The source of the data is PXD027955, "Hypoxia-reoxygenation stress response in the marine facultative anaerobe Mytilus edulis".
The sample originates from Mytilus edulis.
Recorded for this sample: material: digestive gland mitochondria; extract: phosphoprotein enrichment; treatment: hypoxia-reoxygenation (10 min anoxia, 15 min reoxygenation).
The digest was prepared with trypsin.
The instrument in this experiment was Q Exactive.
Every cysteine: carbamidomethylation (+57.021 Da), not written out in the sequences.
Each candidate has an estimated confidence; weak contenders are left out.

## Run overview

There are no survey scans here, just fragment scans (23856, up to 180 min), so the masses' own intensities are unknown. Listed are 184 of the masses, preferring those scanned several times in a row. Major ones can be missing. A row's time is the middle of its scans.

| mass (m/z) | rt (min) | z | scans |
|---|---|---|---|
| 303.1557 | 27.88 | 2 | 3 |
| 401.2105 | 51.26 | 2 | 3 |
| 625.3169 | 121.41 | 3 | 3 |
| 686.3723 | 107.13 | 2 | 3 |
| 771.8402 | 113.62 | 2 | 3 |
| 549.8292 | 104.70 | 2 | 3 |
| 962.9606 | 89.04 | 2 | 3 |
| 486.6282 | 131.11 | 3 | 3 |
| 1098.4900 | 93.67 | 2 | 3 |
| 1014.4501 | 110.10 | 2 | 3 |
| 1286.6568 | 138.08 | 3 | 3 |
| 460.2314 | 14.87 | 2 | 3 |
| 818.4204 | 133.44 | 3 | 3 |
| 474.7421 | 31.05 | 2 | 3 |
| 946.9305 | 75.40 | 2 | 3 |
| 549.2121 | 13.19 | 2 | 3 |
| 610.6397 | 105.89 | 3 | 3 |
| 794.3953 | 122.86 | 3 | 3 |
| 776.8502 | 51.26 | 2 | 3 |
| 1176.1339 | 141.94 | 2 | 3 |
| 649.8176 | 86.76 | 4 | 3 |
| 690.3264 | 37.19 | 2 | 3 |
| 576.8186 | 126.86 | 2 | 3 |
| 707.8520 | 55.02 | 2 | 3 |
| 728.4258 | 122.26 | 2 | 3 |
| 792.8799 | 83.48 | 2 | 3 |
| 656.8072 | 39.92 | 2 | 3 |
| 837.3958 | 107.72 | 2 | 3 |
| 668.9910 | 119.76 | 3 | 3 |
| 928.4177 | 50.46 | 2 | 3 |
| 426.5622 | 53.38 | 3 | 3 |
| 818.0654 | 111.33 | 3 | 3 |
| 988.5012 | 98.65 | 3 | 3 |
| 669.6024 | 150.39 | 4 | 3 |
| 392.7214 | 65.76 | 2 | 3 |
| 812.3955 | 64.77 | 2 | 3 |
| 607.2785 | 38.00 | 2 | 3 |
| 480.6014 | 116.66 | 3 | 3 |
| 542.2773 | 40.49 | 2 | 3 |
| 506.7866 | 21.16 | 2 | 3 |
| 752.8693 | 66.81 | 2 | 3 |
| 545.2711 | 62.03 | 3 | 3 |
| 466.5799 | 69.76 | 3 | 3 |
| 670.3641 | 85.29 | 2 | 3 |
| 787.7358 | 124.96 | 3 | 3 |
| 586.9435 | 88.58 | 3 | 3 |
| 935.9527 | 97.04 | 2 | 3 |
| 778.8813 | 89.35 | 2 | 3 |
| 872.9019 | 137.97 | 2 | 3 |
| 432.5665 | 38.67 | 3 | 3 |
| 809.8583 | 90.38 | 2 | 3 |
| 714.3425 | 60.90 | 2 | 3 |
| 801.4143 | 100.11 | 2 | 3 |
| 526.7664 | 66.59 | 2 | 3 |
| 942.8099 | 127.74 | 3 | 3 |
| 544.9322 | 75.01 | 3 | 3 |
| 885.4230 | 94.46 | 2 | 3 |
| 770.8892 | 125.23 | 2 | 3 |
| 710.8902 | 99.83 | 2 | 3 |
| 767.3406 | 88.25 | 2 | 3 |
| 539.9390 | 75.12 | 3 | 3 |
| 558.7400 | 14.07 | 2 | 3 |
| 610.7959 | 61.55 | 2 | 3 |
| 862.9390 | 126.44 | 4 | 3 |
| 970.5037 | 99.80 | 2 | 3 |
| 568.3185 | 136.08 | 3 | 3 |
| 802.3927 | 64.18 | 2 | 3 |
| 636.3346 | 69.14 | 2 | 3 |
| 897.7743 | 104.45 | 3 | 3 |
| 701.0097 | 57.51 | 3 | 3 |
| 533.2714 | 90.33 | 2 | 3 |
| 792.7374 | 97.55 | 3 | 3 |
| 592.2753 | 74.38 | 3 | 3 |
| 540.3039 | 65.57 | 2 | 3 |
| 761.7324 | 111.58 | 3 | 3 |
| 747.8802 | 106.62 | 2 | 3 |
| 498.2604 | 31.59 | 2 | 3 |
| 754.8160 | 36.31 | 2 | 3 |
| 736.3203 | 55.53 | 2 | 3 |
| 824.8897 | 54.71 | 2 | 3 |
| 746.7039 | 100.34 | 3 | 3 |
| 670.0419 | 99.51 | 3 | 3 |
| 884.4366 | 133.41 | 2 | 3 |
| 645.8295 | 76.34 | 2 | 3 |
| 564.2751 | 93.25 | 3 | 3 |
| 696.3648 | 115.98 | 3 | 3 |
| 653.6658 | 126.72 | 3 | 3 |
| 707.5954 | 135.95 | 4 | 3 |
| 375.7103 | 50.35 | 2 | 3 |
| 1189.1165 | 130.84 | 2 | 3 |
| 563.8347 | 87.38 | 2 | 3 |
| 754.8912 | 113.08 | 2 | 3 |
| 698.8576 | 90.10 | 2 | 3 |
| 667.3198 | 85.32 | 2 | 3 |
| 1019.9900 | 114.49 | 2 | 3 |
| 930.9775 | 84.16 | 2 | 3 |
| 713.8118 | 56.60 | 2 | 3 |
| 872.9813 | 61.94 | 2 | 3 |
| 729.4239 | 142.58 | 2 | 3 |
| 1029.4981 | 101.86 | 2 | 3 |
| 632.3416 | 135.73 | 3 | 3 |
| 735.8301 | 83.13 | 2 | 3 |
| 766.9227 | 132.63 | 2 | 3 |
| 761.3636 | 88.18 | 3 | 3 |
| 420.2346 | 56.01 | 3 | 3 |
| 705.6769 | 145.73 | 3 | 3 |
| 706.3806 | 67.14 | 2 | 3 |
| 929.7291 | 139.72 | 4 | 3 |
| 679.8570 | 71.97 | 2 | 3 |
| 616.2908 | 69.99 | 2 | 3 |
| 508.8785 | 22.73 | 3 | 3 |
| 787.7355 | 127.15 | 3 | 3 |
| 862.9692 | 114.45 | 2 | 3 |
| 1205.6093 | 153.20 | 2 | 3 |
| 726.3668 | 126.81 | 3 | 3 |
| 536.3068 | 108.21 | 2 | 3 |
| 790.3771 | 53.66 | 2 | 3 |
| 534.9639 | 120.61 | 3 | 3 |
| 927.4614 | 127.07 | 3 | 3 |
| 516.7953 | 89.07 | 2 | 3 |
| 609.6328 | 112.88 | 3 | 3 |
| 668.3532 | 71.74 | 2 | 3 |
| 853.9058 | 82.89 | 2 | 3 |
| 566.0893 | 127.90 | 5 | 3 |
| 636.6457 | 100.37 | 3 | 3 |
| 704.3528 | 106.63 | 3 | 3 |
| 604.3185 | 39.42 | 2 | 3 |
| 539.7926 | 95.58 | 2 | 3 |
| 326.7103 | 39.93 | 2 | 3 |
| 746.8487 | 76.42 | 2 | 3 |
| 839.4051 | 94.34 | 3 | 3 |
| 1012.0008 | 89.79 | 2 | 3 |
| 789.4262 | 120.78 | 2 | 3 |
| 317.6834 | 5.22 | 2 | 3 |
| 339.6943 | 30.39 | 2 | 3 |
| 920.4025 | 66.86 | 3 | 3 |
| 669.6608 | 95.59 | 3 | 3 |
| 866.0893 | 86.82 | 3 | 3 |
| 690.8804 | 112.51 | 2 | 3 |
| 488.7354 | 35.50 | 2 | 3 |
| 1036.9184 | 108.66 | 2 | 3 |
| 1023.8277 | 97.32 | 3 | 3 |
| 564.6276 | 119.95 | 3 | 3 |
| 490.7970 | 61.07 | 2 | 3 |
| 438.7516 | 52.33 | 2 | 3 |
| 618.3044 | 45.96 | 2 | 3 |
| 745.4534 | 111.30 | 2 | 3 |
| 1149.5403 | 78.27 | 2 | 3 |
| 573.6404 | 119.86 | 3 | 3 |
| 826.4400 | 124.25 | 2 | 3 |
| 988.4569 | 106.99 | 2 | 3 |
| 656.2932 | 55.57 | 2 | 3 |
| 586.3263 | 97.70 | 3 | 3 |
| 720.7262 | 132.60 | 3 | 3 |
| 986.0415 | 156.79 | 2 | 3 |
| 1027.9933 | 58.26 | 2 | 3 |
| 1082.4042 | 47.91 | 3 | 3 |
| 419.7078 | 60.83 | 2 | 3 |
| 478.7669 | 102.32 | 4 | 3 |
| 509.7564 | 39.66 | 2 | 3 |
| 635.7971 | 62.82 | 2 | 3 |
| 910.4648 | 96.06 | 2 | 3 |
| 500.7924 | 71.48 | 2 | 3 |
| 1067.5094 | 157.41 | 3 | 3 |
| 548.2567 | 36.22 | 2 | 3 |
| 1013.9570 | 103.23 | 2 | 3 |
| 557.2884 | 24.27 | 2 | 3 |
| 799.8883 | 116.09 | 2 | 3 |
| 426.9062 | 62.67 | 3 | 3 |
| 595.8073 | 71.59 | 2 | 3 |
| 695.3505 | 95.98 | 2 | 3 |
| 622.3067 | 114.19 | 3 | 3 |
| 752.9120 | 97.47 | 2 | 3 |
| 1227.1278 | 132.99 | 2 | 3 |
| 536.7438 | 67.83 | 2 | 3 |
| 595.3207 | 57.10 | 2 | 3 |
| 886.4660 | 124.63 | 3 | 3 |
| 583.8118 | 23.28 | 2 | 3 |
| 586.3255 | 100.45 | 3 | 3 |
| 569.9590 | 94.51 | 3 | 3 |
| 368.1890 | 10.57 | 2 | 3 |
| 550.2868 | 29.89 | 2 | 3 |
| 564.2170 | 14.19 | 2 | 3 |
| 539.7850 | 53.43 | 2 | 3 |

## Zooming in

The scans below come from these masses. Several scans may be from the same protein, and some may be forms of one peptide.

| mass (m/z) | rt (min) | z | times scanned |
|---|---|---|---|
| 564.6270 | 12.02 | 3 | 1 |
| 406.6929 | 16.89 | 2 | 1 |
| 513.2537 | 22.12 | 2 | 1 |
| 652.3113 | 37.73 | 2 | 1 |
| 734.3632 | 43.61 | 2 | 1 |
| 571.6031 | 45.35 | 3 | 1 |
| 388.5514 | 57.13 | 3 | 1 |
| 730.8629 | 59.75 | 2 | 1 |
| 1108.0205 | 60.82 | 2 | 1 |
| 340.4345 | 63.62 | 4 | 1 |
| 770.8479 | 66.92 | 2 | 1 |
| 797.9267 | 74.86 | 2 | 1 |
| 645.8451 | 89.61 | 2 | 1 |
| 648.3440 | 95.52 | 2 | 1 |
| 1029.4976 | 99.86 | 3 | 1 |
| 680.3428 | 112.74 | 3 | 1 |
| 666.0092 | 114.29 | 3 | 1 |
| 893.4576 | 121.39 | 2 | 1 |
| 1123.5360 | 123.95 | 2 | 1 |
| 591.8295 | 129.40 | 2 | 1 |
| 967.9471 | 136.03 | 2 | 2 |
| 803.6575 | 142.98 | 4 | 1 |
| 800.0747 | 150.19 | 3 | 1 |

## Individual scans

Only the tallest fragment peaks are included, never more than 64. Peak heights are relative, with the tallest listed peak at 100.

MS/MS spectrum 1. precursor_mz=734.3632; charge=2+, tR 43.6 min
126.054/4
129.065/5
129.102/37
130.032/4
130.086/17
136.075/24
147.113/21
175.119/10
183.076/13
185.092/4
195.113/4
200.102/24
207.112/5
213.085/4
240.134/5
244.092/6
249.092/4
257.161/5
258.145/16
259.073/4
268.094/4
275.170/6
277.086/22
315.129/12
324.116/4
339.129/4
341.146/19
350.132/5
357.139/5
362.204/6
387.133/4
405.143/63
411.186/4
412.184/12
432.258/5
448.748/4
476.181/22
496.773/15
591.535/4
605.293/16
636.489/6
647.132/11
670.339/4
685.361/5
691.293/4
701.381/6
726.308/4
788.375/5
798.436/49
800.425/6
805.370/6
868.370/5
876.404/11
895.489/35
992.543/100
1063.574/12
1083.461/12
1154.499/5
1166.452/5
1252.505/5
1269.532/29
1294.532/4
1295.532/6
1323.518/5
What each peak is: 147.113 y1, 701.381 y6, 798.436 y7, 895.489 y8, 992.543 y9, 496.773 y9++, 1063.574 y10, 277.086 b2, 405.143 b3, 476.181 b4, 129.102 y1-H2O, 130.086 y1-NH3, 213.085 b2-CH4SO, 259.073 b2-H2O, 341.146 b3-CH4SO, 387.133 b3-H2O, 412.184 b4-CH4SO, 249.092 a2, 195.113 internal-PP, 200.102 internal-QA, 244.092 internal-DQ, 411.186 internal-PPTD, 605.293 internal-PPPPTD
Best match: M(+15.99)EQAPPPPTDQIK [65%]; alternatively M(+15.99)EQAPPPPTDIQK [35%]
Protein: receptor protein-tyrosine kinase (MEDL_3471, A0A8S3PYB7), if the peptide is right

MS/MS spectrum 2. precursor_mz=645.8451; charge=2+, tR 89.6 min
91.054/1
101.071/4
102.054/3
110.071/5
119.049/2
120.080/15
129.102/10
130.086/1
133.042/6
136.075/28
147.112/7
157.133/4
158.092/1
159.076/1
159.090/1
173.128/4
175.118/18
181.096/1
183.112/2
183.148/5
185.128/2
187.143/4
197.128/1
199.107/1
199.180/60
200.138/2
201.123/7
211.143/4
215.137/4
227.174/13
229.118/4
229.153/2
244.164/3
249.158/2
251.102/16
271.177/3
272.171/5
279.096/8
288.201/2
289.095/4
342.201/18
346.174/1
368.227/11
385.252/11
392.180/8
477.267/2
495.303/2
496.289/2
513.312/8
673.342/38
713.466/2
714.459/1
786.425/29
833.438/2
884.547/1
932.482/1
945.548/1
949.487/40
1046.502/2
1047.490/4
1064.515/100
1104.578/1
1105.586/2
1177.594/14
What each peak is: 175.118 y1, 288.201 y2, 385.252 y3, 513.312 y4, 673.342 y5, 786.425 y6, 949.487 y7, 1064.515 y8, 1177.594 y9, 227.174 b2, 342.201 b3, 158.092 y1-NH3, 271.177 y2-NH3, 368.227 y3-NH3, 495.303 y4-H2O, 496.289 y4-NH3, 1046.502 y8-H2O, 1047.490 y8-NH3, 199.180 a2, 183.148 internal-PL-CO, 201.123 internal-ID-CO, 211.143 internal-PL, 229.118 internal-ID, 251.102 internal-DY-CO, 279.096 internal-DY, 289.095 internal-CQ, 392.180 internal-IDY, 101.071 Imm-Q, 133.042 Imm-C(cam), 136.075 Imm-Y
Best match: IIDYLCQPLR [99%]
Protein: AP complex subunit beta (MEDL_9246, A0A8S3QFL2)

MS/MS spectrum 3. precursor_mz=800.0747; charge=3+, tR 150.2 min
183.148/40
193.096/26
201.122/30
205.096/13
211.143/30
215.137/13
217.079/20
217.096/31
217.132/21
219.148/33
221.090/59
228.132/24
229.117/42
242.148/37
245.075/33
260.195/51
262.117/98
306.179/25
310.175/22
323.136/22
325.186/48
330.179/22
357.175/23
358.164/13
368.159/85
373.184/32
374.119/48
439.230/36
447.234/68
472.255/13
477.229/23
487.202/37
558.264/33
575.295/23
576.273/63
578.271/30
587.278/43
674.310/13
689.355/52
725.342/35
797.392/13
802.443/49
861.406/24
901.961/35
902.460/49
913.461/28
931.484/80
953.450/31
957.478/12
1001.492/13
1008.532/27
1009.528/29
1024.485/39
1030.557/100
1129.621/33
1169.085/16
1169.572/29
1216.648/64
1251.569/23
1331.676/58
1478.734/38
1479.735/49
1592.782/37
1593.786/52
What each peak is: 310.175 y2, 447.234 y3, 576.273 y4, 689.355 y5, 802.443 y6, 931.484 y7, 1030.557 y8, 1129.621 y9, 1216.648 y10, 1331.676 y11, 1478.734 y12, 1592.782 y13, 901.961 y15++, 221.090 b2, 368.159 b3, 558.264 y4-H2O, 913.461 y7-H2O, 957.478 y16-H2O++, 1251.569 b11-H2O, 193.096 a2, 183.148 internal-PL-CO, 201.122 internal-VE-CO, 205.096 internal-GF, 211.143 internal-PL, 228.132 internal-LN, 229.117 internal-VE, 262.117 internal-NF, 325.186 internal-PLN, 472.255 internal-PLNF, 587.278 internal-PLNFD, 674.310 internal-PLNFDS, 902.460 y15++ iso1, 1479.735 y12 iso1, 1593.786 y13 iso1
Best match: YGFVEPLNFDSVVELIEHYK [90%]
Protein: PIK3R1_2_3 (MEDL_24458, A0A8S3S046)

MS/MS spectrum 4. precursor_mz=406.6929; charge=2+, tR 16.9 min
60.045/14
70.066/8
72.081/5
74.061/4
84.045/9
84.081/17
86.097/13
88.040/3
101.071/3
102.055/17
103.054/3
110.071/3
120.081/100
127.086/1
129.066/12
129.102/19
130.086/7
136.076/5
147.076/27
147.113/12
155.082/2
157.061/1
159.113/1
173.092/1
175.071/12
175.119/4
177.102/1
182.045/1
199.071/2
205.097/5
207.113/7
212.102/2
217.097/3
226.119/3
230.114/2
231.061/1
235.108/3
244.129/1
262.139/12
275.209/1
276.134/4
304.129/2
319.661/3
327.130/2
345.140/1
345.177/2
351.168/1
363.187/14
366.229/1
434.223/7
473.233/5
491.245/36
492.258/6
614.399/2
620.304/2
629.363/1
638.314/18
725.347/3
What each peak is: 147.113 y1, 262.139 y2, 363.187 y3, 434.223 y4, 491.245 y5, 638.314 y6, 319.661 y6++, 725.347 y7, 175.071 b2, 129.102 y1-H2O, 130.086 y1-NH3, 244.129 y2-H2O, 345.177 y3-H2O, 473.233 y5-H2O, 620.304 y6-H2O, 157.061 b2-H2O, 304.129 b3-H2O, 60.045 a1, 147.076 a2, 101.071 internal-GA-CO, 129.066 internal-GA, 155.082 internal-AT-H2O, 173.092 internal-AT, 177.102 internal-FG-CO, 205.097 internal-FG, 207.113 internal-SF-CO, 212.102 internal-GAT-H2O, 217.097 internal-SF-H2O, 230.114 internal-GAT, 235.108 internal-SF, 276.134 internal-FGA, 345.140 internal-GATD, 74.061 Imm-T, 84.081 Imm-K-NH3, 88.040 Imm-D, 120.081 Imm-F
Best match: SSFGATDK [99%]
Protein: Uncharacterized protein (MEDL_52013, A0A8S3U1C7)

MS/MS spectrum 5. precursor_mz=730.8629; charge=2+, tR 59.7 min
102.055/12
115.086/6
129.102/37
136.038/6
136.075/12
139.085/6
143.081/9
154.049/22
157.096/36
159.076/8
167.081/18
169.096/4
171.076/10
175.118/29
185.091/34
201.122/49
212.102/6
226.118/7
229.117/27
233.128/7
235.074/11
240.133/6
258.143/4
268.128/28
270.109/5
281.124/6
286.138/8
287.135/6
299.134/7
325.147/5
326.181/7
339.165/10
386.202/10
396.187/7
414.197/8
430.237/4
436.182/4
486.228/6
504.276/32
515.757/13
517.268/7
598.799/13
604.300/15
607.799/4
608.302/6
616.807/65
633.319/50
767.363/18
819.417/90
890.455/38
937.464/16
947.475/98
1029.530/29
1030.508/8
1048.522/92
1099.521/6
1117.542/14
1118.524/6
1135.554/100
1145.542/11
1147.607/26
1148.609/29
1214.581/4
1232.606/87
What each peak is: 175.118 y1, 504.276 y4, 633.319 y5, 819.417 y7, 890.455 y8, 947.475 y9, 1048.522 y10, 1135.554 y11, 1232.606 y12, 616.807 y12++, 229.117 b2, 287.135 y2-NH3, 1030.508 y10-H2O, 515.757 y10-H2O++, 1117.542 y11-H2O, 1118.524 y11-NH3, 607.799 y12-H2O++, 201.122 a2, 157.096 internal-PS-CO, 159.076 internal-TG, 167.081 internal-PS-H2O, 185.091 internal-PS, 240.133 internal-ASV-H2O, 258.143 internal-ASV, 268.128 internal-PST-H2O, 286.138 internal-PST, 414.197 internal-PSTGA, 102.055 Imm-E
Best match: VEPSTGASVESLER [99%]
Protein: Uncharacterized protein (MEDL_52013, A0A8S3U1C7)

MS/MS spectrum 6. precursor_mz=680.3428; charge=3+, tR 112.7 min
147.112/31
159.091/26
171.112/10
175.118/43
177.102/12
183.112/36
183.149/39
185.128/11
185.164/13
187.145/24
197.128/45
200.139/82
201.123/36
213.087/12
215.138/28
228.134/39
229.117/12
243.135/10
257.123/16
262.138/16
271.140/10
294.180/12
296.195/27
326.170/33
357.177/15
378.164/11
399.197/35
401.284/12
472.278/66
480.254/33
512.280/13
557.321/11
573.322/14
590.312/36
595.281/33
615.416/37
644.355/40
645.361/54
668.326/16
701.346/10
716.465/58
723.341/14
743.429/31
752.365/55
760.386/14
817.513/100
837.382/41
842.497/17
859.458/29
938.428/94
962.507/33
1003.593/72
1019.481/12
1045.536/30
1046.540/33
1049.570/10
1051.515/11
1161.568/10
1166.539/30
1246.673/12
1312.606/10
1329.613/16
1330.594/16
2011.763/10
What each peak is: 175.118 y1, 480.254 y4, 595.281 y5, 723.341 y6, 837.382 y7, 938.428 y8, 1051.515 y9, 1166.539 y10, 1329.613 y11, 257.123 b3, 399.197 b5, 512.280 b6, 271.140 internal-AQA, 378.164 internal-VYD
Best match: GAQAAIVVYDITNQDTFGR [99%]
Protein: small monomeric GTPase (MEDL_33982, A0A8S3SG42)

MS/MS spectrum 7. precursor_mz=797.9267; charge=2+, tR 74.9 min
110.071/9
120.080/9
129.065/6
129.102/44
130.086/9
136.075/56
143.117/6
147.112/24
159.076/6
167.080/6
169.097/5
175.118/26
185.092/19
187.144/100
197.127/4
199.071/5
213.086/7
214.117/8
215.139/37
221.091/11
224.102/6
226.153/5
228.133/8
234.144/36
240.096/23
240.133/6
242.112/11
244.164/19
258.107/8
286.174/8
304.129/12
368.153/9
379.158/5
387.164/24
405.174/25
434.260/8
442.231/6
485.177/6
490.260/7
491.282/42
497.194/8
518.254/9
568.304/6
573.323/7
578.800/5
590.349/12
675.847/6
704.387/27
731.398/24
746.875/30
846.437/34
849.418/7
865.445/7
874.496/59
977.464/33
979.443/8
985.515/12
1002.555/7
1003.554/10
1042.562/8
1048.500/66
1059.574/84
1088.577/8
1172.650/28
What each peak is: 147.112 y1, 234.144 y2, 434.260 y4, 491.282 y5, 590.349 y6, 704.387 y7, 874.496 y9, 1002.555 y10, 1059.574 y11, 1172.650 y12, 221.091 b2, 129.102 y1-H2O, 130.086 y1-NH3, 573.323 y6-NH3, 304.129 b3-H2O, 405.174 b4-H2O, 518.254 b5-H2O, 159.076 internal-GT, 187.144 internal-TL-CO, 197.127 internal-TL-H2O, 214.117 internal-NV, 215.139 internal-TL, 228.133 internal-LN, 136.075 Imm-Y
Best match: YGTTLGQGLNVGTVSK [99%]
Protein: Sperm-associated antigen 17 (MEDL_44394, A0A8S3TS66)

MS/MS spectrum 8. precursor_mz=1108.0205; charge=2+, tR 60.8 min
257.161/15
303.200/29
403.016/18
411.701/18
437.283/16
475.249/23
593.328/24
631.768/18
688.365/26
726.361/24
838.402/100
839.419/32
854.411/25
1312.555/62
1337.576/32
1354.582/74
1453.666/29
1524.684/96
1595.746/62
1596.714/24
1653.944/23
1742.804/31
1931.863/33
What each peak is: 303.200 y3, 475.249 y5, 854.411 y8, 1354.582 y12, 1453.666 y13, 1524.684 y14, 1595.746 y15, 1742.804 y16, 1337.576 y12-NH3
Best match: GAGVSTFAAVNEQENQHGN(+0.98)GVK [85%]
Protein: Uncharacterized protein (MEDL_52013, A0A8S3U1C7)

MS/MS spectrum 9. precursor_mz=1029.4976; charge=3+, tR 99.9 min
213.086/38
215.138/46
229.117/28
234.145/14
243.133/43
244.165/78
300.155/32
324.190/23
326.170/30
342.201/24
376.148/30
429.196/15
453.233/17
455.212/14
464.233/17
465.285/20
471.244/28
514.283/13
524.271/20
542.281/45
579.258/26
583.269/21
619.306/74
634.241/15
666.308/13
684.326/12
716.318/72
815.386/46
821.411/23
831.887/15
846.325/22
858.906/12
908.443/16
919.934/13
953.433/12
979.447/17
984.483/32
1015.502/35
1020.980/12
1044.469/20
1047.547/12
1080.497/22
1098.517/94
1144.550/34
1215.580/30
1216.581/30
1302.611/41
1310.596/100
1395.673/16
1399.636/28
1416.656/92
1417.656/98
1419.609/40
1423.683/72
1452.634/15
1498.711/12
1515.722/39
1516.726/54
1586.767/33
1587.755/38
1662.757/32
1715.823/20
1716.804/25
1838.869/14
What each peak is: 244.165 y2, 619.306 y5, 979.447 y8, 1080.497 y9, 1452.634 y12, 1662.757 y14, 831.887 y14++, 215.138 b2, 465.285 b4, 821.411 b8, 984.483 b9, 1098.517 b10, 1310.596 b12, 1423.683 b13, 326.170 internal-PDI, 376.148 internal-PYD, 455.212 internal-PIDE, 583.269 internal-PIDEQ, 634.241 internal-PSGDYN
Best match: TLIHPSGDYNPDIPIDEQTSCLPYDPK at M+1 [90%]
Protein: receptor protein-tyrosine kinase (MEDL_3471, A0A8S3PYB7)

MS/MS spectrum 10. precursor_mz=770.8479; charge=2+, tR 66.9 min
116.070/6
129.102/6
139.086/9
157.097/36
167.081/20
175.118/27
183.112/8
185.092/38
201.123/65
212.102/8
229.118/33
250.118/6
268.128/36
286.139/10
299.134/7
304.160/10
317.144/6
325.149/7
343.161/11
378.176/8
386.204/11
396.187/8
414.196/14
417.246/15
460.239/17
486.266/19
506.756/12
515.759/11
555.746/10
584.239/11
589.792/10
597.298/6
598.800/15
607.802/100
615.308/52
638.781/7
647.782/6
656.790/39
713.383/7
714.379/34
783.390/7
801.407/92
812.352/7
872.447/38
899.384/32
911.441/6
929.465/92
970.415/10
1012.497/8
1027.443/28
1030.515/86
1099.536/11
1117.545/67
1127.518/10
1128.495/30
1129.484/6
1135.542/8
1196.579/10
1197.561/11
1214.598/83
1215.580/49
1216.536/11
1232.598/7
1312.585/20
Relative to scan 5, the neutral mass is about 79.97 Da heavier. The peaks in common include that scan's b2 and y1. Moved by the same mass: scan 5's y4 to 584.239, y7 to 899.384, y8 to 970.415, y9 to 1027.443, y10 to 1128.495.
What each peak is: 175.118 y1, 304.160 y2, 417.246 y3, 584.239 y4, 812.352 y6, 899.384 y7, 970.415 y8, 1027.443 y9, 1128.495 y10, 1312.585 y12, 656.790 y12++, 229.118 b2, 486.266 y4-H3PO4, 615.308 y5-H3PO4, 714.379 y6-H3PO4, 801.407 y7-H3PO4, 872.447 y8-H3PO4, 929.465 y9-H3PO4, 1030.515 y10-H3PO4, 515.759 y10-H3PO4++, 555.746 y10-H2O++, 1117.545 y11-H3PO4, 1214.598 y12-H3PO4, 607.802 y12-H3PO4++, 647.782 y12-H2O++, 201.123 a2, 157.097 internal-PS-CO, 167.081 internal-PS-H2O, 185.092 internal-PS, 268.128 internal-PST-H2O, 286.139 internal-PST, 317.144 internal-STGA, 343.161 internal-PSTG, 414.196 internal-PSTGA
Best match: VEPSTGASVES(+79.97)LER [99%]
Protein: Uncharacterized protein (MEDL_52013, A0A8S3U1C7)

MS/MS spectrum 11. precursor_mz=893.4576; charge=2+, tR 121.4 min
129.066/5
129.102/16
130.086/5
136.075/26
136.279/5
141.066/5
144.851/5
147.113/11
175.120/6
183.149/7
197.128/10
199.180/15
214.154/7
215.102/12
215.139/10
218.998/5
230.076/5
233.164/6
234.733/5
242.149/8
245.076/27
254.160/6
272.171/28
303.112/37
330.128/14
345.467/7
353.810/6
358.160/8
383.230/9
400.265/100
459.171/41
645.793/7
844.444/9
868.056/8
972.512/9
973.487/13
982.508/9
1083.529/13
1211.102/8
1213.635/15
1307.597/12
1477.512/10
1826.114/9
What each peak is: 147.113 y1, 400.265 y3, 844.444 y7, 972.512 y8, 1213.635 y10, 215.102 b2, 330.128 b3, 459.171 b4, 129.102 y1-H2O, 130.086 y1-NH3, 1083.529 y9-NH3, 358.160 internal-DEI
Best match: DVDEILQQLSEDPRK at M+1 [99%]
Protein: Sperm-associated antigen 17 (MEDL_44394, A0A8S3TS66)

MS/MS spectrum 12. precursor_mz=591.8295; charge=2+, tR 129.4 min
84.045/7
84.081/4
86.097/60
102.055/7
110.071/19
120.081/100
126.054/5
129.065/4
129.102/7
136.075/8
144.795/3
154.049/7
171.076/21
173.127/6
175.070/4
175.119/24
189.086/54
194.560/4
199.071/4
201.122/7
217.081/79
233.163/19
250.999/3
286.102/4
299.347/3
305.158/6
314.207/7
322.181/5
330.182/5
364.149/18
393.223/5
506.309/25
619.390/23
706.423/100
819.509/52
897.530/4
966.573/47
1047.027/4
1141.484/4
What each peak is: 175.119 y1, 393.223 y3, 506.309 y4, 619.390 y5, 706.423 y6, 819.509 y7, 966.573 y8, 217.081 b2, 364.149 b3, 305.158 y2-NH3, 199.071 b2-H2O, 189.086 a2, 173.127 internal-LS-CO, 201.122 internal-LS, 314.207 internal-LSI, 84.045 Imm-E-H2O, 86.097 Imm-L/I, 102.055 Imm-E, 120.081 Imm-F
Best match: SEFLSILAFR [99%]
Protein: Nucleoside diphosphate-linked moiety X motif 6 (MEDL_36515, A0A8S3SU93)

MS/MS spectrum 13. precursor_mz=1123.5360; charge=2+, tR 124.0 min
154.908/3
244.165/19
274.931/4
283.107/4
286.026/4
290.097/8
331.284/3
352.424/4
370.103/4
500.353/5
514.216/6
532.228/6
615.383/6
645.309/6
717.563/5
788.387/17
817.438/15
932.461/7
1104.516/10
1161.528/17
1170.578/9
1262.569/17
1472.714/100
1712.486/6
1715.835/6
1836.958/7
What each peak is: 500.353 y4, 615.383 y5, 817.438 y7, 932.461 y8, 1104.516 y10, 1161.528 y11, 1262.569 y12, 1472.714 y14, 290.097 b3, 532.228 b5, 645.309 b6, 514.216 b5-H2O
Best match: SSDLELEPLTGGDDSDDVILR [99%]
Protein: receptor protein-tyrosine kinase (MEDL_3471, A0A8S3PYB7)

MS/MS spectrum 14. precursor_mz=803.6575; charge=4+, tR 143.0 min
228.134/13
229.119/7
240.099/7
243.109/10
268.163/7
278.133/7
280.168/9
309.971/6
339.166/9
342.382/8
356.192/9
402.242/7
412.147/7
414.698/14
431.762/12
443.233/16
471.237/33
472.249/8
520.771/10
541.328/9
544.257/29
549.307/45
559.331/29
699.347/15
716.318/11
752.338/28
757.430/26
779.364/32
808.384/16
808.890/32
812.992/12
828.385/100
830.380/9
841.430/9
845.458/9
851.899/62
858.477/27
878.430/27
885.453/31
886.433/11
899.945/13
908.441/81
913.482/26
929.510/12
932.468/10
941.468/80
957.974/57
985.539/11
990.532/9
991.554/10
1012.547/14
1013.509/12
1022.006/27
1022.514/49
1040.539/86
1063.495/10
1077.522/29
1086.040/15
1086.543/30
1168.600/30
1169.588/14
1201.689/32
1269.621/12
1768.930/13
What each peak is: 559.331 y4, 280.168 y4++, 885.453 y7, 443.233 y7++, 544.257 y9++, 716.318 y12++, 808.384 y14++, 851.899 y15++, 908.441 y16++, 957.974 y17++, 1022.006 y18++, 1086.040 y19++, 699.347 b6, 828.385 b7, 414.698 b7++, 941.468 b8, 471.237 b8++, 1040.539 b9, 520.771 b9++, 1168.600 b10, 541.328 y4-H2O, 899.945 y16-NH3++, 1013.509 y18-NH3++, 1077.522 y19-NH3++, 1022.514 b9-H2O, 1012.547 a9, 228.134 internal-VQ, 229.119 internal-DL, 356.192 internal-VQQ, 808.890 y14++ iso1, 1086.543 y19++ iso1
Best match: RPTDTQELVQQVLSLATQDSDNPDLRDR at M+1 [90%]
Protein: AP complex subunit beta (MEDL_9246, A0A8S3QFL2)

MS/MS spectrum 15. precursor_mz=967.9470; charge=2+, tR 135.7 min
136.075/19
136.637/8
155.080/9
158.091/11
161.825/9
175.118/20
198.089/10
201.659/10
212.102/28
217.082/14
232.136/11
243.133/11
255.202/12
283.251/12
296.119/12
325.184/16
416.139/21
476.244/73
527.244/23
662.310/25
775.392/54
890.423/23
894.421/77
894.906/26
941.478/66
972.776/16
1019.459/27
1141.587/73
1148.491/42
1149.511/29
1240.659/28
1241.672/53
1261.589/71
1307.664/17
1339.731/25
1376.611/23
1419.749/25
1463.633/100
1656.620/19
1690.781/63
What each peak is: 175.118 y1, 476.244 y4, 662.310 y6, 775.392 y7, 890.423 y8, 1019.459 y9, 1148.491 y10, 1261.589 y11, 1376.611 y12, 1463.633 y13, 1690.781 y16, 894.421 y17++, 158.091 y1-NH3, 155.080 internal-PG, 212.102 internal-PGG, 217.082 internal-DT, 243.133 internal-LE, 325.184 internal-PGGL, 527.244 internal-PGGLSD
Best match: FPGGLSDLEEDIADTAER [90%]
Protein: Nucleoside diphosphate-linked moiety X motif 6 (MEDL_36515, A0A8S3SU93)

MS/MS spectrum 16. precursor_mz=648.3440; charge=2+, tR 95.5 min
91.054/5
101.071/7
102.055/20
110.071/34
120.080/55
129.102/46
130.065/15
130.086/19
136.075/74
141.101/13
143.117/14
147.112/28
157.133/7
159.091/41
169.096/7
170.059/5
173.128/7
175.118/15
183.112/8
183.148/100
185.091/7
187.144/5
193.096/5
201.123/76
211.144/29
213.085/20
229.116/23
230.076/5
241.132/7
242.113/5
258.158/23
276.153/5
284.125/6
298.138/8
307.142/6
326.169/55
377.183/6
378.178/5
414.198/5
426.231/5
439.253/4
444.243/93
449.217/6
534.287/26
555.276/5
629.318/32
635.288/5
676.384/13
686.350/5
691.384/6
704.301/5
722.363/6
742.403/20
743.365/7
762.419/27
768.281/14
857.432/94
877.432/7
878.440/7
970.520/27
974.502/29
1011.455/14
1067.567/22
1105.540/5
What each peak is: 147.112 y1, 276.153 y2, 444.243 y4, 629.318 y6, 742.403 y7, 857.432 y8, 970.520 y9, 1067.567 y10, 534.287 y10++, 229.116 b2, 326.169 b3, 439.253 b4, 129.102 y1-H2O, 130.086 y1-NH3, 426.231 y4-H2O, 555.276 y5-NH3, 201.123 a2, 141.101 internal-PA-CO, 169.096 internal-PA, 183.148 internal-LP-CO, 211.144 internal-LP, 298.138 internal-PAE, 414.198 internal-DLGQ, 101.071 Imm-Q, 102.055 Imm-E
Best match: DLPIDLGQPAEK [99%]
Protein: Uncharacterized protein (MEDL_10855, A0A8S3QMZ4)

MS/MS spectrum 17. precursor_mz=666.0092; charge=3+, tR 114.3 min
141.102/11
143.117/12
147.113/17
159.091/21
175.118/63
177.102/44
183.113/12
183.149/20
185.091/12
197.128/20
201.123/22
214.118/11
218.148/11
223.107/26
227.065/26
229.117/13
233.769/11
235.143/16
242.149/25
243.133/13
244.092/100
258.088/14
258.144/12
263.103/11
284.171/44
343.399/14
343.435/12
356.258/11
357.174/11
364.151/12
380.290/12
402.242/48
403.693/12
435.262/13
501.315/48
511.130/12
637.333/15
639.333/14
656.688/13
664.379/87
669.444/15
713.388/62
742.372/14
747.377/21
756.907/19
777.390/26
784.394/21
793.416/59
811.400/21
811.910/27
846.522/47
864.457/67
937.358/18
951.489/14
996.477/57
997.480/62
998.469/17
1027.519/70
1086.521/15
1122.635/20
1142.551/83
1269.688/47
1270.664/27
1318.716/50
What each peak is: 175.118 y1, 402.242 y3, 501.315 y4, 664.379 y5, 793.416 y6, 864.457 y7, 1027.519 y8, 1142.551 y9, 1270.664 y10, 244.092 b2, 357.174 b3, 747.377 y13-H2O++, 811.910 y14-NH3++, 227.065 b2-NH3, 951.489 b9-H2O, 242.149 internal-QL, 364.151 internal-YAE
Best match: DQLQAGLKDYAEYVINR [99%]
Protein: Sperm-associated antigen 17 (MEDL_44394, A0A8S3TS66)

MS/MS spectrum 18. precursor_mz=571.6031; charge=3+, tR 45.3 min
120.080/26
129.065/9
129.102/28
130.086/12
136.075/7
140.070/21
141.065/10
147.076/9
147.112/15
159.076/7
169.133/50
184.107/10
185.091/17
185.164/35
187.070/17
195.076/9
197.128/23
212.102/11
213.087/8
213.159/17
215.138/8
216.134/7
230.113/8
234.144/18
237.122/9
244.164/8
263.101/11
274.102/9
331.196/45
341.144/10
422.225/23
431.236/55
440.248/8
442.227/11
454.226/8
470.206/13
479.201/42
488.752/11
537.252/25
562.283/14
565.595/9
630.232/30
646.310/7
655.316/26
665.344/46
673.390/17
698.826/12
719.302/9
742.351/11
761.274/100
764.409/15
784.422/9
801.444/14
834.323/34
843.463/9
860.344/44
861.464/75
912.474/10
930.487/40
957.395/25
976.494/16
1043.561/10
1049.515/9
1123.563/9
What each peak is: 147.112 y1, 234.144 y2, 422.225 y4, 537.252 y5, 665.344 y6, 764.409 y7, 861.464 y8, 431.236 y8++, 976.494 y9, 488.752 y9++, 1123.563 y10, 562.283 y10++, 655.316 y12++, 698.826 y13++, 742.351 y14++, 230.113 b2, 129.102 y1-H2O, 130.086 y1-NH3, 216.134 y2-H2O, 843.463 y8-H2O, 646.310 y12-H2O++, 212.102 b2-H2O, 213.087 b2-NH3, 719.302 b7-H2O, 834.323 b8-H2O, 565.595 p-H2O+++, 169.133 internal-PV-CO, 197.128 internal-PV, 263.101 internal-FD, 274.102 internal-SGE, 440.248 internal-DPVK, 120.080 Imm-F
Best match: QTSSGEFDPVKDSTSK [99%]
Protein: Uncharacterized protein (MEDL_40731, A0A8S3T1X5)
Apparently also in the isolation window: ADPVMCCYK (2+, m/z 572.24): 187.070 b2, 470.206 y3, 630.232 y4, 761.274 y5, 860.344 y6, 957.395 y7

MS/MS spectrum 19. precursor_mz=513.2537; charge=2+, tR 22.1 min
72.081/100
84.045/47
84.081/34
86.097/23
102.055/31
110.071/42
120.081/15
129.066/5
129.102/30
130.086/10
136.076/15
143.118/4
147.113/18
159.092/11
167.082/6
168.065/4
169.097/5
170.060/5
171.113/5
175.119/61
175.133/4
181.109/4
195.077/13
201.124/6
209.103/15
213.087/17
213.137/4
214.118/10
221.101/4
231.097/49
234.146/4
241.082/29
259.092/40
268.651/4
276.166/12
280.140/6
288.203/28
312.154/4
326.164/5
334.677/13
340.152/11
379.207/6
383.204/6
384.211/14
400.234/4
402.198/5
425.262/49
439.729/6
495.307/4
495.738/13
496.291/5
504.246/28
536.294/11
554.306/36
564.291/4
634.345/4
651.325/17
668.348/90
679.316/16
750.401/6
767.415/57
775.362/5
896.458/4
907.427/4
What each peak is: 175.119 y1, 288.203 y2, 425.262 y3, 554.306 y4, 668.348 y5, 334.677 y5++, 767.415 y6, 384.211 y6++, 896.458 y7, 259.092 b2, 536.294 y4-H2O, 268.651 y4-H2O++, 651.325 y5-NH3, 326.164 y5-NH3++, 439.729 y7-H2O++, 241.082 b2-H2O, 340.152 b3-H2O, 102.055 a1, 231.097 a2, 504.246 p-H2O++, 214.118 internal-VN, 72.081 Imm-V, 84.045 Imm-E-H2O, 86.097 Imm-L/I, 110.071 Imm-H
Best match: EEVNEHLR [99%]
Protein: PIK3R1_2_3 (MEDL_24458, A0A8S3S046)

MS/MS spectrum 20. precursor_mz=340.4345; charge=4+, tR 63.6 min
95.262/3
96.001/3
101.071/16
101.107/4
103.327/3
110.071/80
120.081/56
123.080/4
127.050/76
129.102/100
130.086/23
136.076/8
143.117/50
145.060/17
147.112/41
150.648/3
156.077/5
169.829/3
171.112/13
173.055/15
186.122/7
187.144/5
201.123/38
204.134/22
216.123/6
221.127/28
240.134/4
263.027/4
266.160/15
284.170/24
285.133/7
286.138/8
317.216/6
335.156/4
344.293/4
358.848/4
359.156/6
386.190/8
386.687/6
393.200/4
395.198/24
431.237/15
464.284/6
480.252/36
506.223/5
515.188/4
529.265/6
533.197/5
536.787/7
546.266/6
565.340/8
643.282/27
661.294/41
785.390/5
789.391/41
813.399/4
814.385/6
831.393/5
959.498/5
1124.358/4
What each peak is: 147.112 y1, 284.170 y2, 431.237 y3, 216.123 y3++, 546.266 y4, 661.294 y5, 789.391 y6, 395.198 y6++, 959.498 y8, 480.252 y8++, 536.787 y9++, 171.112 b2, 286.138 b3, 129.102 y1-H2O, 130.086 y1-NH3, 266.160 y2-H2O, 643.282 y5-H2O, 386.190 y6-H2O++, 386.687 y6-NH3++, 529.265 b10-NH3++, 143.117 a2, 145.060 internal-GD-CO, 173.055 internal-GD, 285.133 internal-FH, 359.156 internal-KDD, 506.223 internal-KDDF, 515.188 internal-DDFH, 101.107 Imm-K, 110.071 Imm-H, 120.081 Imm-F
Best match: LGDLGIKDDFHK at M+1 [99%]
Protein: PIK3R1_2_3 (MEDL_24458, A0A8S3S046)

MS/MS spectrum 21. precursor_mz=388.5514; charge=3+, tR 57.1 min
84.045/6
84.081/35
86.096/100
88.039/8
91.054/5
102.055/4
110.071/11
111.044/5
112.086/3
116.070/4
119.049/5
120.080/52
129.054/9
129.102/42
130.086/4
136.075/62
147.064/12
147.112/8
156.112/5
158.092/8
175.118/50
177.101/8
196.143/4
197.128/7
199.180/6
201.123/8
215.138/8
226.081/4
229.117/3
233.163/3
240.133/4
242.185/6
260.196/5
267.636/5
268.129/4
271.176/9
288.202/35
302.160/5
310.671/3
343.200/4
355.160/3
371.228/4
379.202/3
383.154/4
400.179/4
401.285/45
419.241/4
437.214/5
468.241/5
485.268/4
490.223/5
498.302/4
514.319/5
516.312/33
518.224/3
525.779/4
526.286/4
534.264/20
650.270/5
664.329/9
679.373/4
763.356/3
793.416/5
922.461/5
What each peak is: 175.118 y1, 288.202 y2, 401.285 y3, 516.312 y4, 679.373 y5, 793.416 y6, 922.461 y7, 525.779 y8++, 242.185 b2, 371.228 b3, 485.268 b4, 763.356 b6, 158.092 y1-NH3, 271.176 y2-NH3, 498.302 y4-H2O, 468.241 b4-NH3, 201.123 internal-DL-CO, 229.117 internal-DL, 84.045 Imm-E-H2O, 84.081 Imm-K-NH3, 86.096 Imm-L/I, 88.039 Imm-D, 102.055 Imm-E, 112.086 Imm-R-NH3, 136.075 Imm-Y
Best match: LKENYDLLR [99%]
Protein: PIK3R1_2_3 (MEDL_24458, A0A8S3S046)

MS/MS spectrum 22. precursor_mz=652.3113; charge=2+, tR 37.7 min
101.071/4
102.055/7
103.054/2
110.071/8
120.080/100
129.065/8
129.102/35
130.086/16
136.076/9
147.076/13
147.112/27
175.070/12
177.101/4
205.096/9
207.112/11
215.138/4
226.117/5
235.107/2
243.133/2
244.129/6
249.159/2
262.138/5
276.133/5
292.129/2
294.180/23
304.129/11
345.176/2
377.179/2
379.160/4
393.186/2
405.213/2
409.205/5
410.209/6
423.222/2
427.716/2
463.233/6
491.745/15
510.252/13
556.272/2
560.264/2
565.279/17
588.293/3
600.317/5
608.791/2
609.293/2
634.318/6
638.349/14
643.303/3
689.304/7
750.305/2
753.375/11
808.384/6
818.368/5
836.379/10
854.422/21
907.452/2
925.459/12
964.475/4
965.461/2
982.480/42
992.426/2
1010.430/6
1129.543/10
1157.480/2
Against scan 4, this peptide measures about 491.24 Da heavier. Shared peaks include that scan's b2 and y1. Shifted by that mass: scan 4's y2 to 753.375 (y6 here), y3 to 854.422 (y7 here), y4 to 925.459 (y8 here), y5 to 982.480 (y9 here), y6 to 1129.543 (y10 here).
What each peak is: 147.112 y1, 294.180 y2, 423.222 y3, 510.252 y4, 638.349 y5, 753.375 y6, 854.422 y7, 427.716 y7++, 925.459 y8, 463.233 y8++, 982.480 y9, 491.745 y9++, 1129.543 y10, 565.279 y10++, 608.791 y11++, 175.070 b2, 379.160 b4, 1010.430 b10, 129.102 y1-H2O, 130.086 y1-NH3, 405.213 y3-H2O, 907.452 y8-H2O, 964.475 y9-H2O, 965.461 y9-NH3, 556.272 y10-H2O++, 304.129 b3-H2O, 992.426 b10-H2O, 147.076 a2, 643.303 p-H2O++, 101.071 internal-GA-CO, 129.065 internal-GA, 177.101 internal-FG-CO, 205.096 internal-FG, 207.112 internal-SF-CO, 235.107 internal-SF, 244.129 internal-DK, 276.133 internal-FGA, 292.129 internal-SFG, 345.176 internal-TDK, 377.179 internal-FGAT, 102.055 Imm-E, 120.080 Imm-F, 609.293 y11++ iso1
Best match: SSFGATDKSEFK [99%]
Protein: Uncharacterized protein (MEDL_52013, A0A8S3U1C7)

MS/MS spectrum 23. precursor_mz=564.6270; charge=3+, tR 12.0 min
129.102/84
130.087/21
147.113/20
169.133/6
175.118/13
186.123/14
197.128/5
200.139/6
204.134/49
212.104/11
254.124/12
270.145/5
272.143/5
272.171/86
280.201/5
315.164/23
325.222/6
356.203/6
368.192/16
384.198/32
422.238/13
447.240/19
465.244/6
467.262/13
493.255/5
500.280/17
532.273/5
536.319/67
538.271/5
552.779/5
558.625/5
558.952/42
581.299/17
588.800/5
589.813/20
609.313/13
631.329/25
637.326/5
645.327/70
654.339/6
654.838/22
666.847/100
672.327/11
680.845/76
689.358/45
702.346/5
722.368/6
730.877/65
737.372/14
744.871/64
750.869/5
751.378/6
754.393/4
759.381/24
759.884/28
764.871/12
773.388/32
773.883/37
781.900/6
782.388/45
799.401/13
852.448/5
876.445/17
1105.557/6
What each peak is: 147.113 y1, 204.134 y2, 702.346 y7, 799.401 y8, 654.838 y13++, 384.198 b3, 538.271 b5, 609.313 b6, 737.372 b7, 447.240 b8++, 552.779 b10++, 581.299 b11++, 645.327 b12++, 680.845 b13++, 744.871 b14++, 773.388 b15++, 129.102 y1-H2O, 130.087 y1-NH3, 186.123 y2-H2O, 315.164 y3-NH3, 782.388 y8-NH3, 876.445 b8-NH3, 672.327 b13-NH3++, 764.871 b15-NH3++, 356.203 a3, 558.625 p-H2O+++, 558.952 p-NH3+++, 212.104 internal-PN
Best match: (+42.01)-ANRPGAQRPNGQAQGK [99%]
Protein: small monomeric GTPase (MEDL_33982, A0A8S3SG42)

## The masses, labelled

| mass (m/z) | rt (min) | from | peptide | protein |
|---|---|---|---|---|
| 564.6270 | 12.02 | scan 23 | (+42.01)-ANRPGAQRPNGQAQGK | small monomeric GTPase (A0A8S3SG42) |
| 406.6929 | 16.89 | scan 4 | SSFGATDK | Uncharacterized protein (A0A8S3U1C7) |
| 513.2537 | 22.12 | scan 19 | EEVNEHLR | PIK3R1_2_3 (A0A8S3S046) |
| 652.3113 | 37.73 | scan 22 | SSFGATDKSEFK | Uncharacterized protein (A0A8S3U1C7) |
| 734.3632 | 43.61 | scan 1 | M(+15.99)EQAPPPPTDQIK (uncertain) | receptor protein-tyrosine kinase (A0A8S3PYB7), if the peptide is right |
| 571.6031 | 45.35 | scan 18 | QTSSGEFDPVKDSTSK | Uncharacterized protein (A0A8S3T1X5) |
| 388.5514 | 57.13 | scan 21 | LKENYDLLR | PIK3R1_2_3 (A0A8S3S046) |
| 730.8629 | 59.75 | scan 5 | VEPSTGASVESLER | Uncharacterized protein (A0A8S3U1C7) |
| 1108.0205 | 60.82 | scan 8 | GAGVSTFAAVNEQENQHGN(+0.98)GVK | Uncharacterized protein (A0A8S3U1C7) |
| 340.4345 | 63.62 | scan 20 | LGDLGIKDDFHK at M+1 | PIK3R1_2_3 (A0A8S3S046) |
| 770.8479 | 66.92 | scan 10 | VEPSTGASVES(+79.97)LER | Uncharacterized protein (A0A8S3U1C7) |
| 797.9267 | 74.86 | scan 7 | YGTTLGQGLNVGTVSK | Sperm-associated antigen 17 (A0A8S3TS66) |
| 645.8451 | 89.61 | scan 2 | IIDYLCQPLR | AP complex subunit beta (A0A8S3QFL2) |
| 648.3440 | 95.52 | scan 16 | DLPIDLGQPAEK | Uncharacterized protein (A0A8S3QMZ4) |
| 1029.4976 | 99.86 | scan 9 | TLIHPSGDYNPDIPIDEQTSCLPYDPK at M+1 | receptor protein-tyrosine kinase (A0A8S3PYB7) |
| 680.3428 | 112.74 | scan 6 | GAQAAIVVYDITNQDTFGR | small monomeric GTPase (A0A8S3SG42) |
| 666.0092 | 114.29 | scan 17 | DQLQAGLKDYAEYVINR | Sperm-associated antigen 17 (A0A8S3TS66) |
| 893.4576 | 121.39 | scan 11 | DVDEILQQLSEDPRK at M+1 | Sperm-associated antigen 17 (A0A8S3TS66) |
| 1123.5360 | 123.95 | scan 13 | SSDLELEPLTGGDDSDDVILR | receptor protein-tyrosine kinase (A0A8S3PYB7) |
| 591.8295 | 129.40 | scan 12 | SEFLSILAFR | Nucleoside diphosphate-linked moiety X motif 6 (A0A8S3SU93) |
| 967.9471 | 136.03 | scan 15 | FPGGLSDLEEDIADTAER | Nucleoside diphosphate-linked moiety X motif 6 (A0A8S3SU93) |
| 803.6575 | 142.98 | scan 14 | RPTDTQELVQQVLSLATQDSDNPDLRDR at M+1 | AP complex subunit beta (A0A8S3QFL2) |
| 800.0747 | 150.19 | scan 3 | YGFVEPLNFDSVVELIEHYK | PIK3R1_2_3 (A0A8S3S046) |

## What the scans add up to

- Scans 2 and 14: 2 peptides of AP complex subunit beta (MEDL_9246, A0A8S3QFL2). These scans cover residues 118-127 and 496-523 of its 941 residues.
- Scans 3, 19, 20 and 21: 4 peptides of PIK3R1_2_3 (MEDL_24458, A0A8S3S046). These scans cover residues 1935-1946, 2297-2304, 2344-2363 and 2467-2475 of its 2672 residues.
- Scans 4, 5, 8, 10 and 22: 4 peptides of Uncharacterized protein (MEDL_52013, A0A8S3U1C7). These scans cover residues 238-271 and 310-323 of its 371 residues.
- Scans 6 and 23: 2 peptides of small monomeric GTPase (MEDL_33982, A0A8S3SG42). These scans cover residues 2-17 and 92-110 of its 215 residues.
- Scans 7, 11 and 17: 3 peptides of Sperm-associated antigen 17 (MEDL_44394, A0A8S3TS66). These scans cover residues 411-426, 457-473 and 584-598 of its 1246 residues.
- Scans 9 and 13: 2 peptides of receptor protein-tyrosine kinase (MEDL_3471, A0A8S3PYB7). These scans cover residues 459-485 and 881-901 of its 998 residues. Scan 1 may belong here too.
- Scans 12 and 15: 2 peptides of Nucleoside diphosphate-linked moiety X motif 6 (MEDL_36515, A0A8S3SU93). These scans cover residues 234-251 and 261-270 of its 368 residues.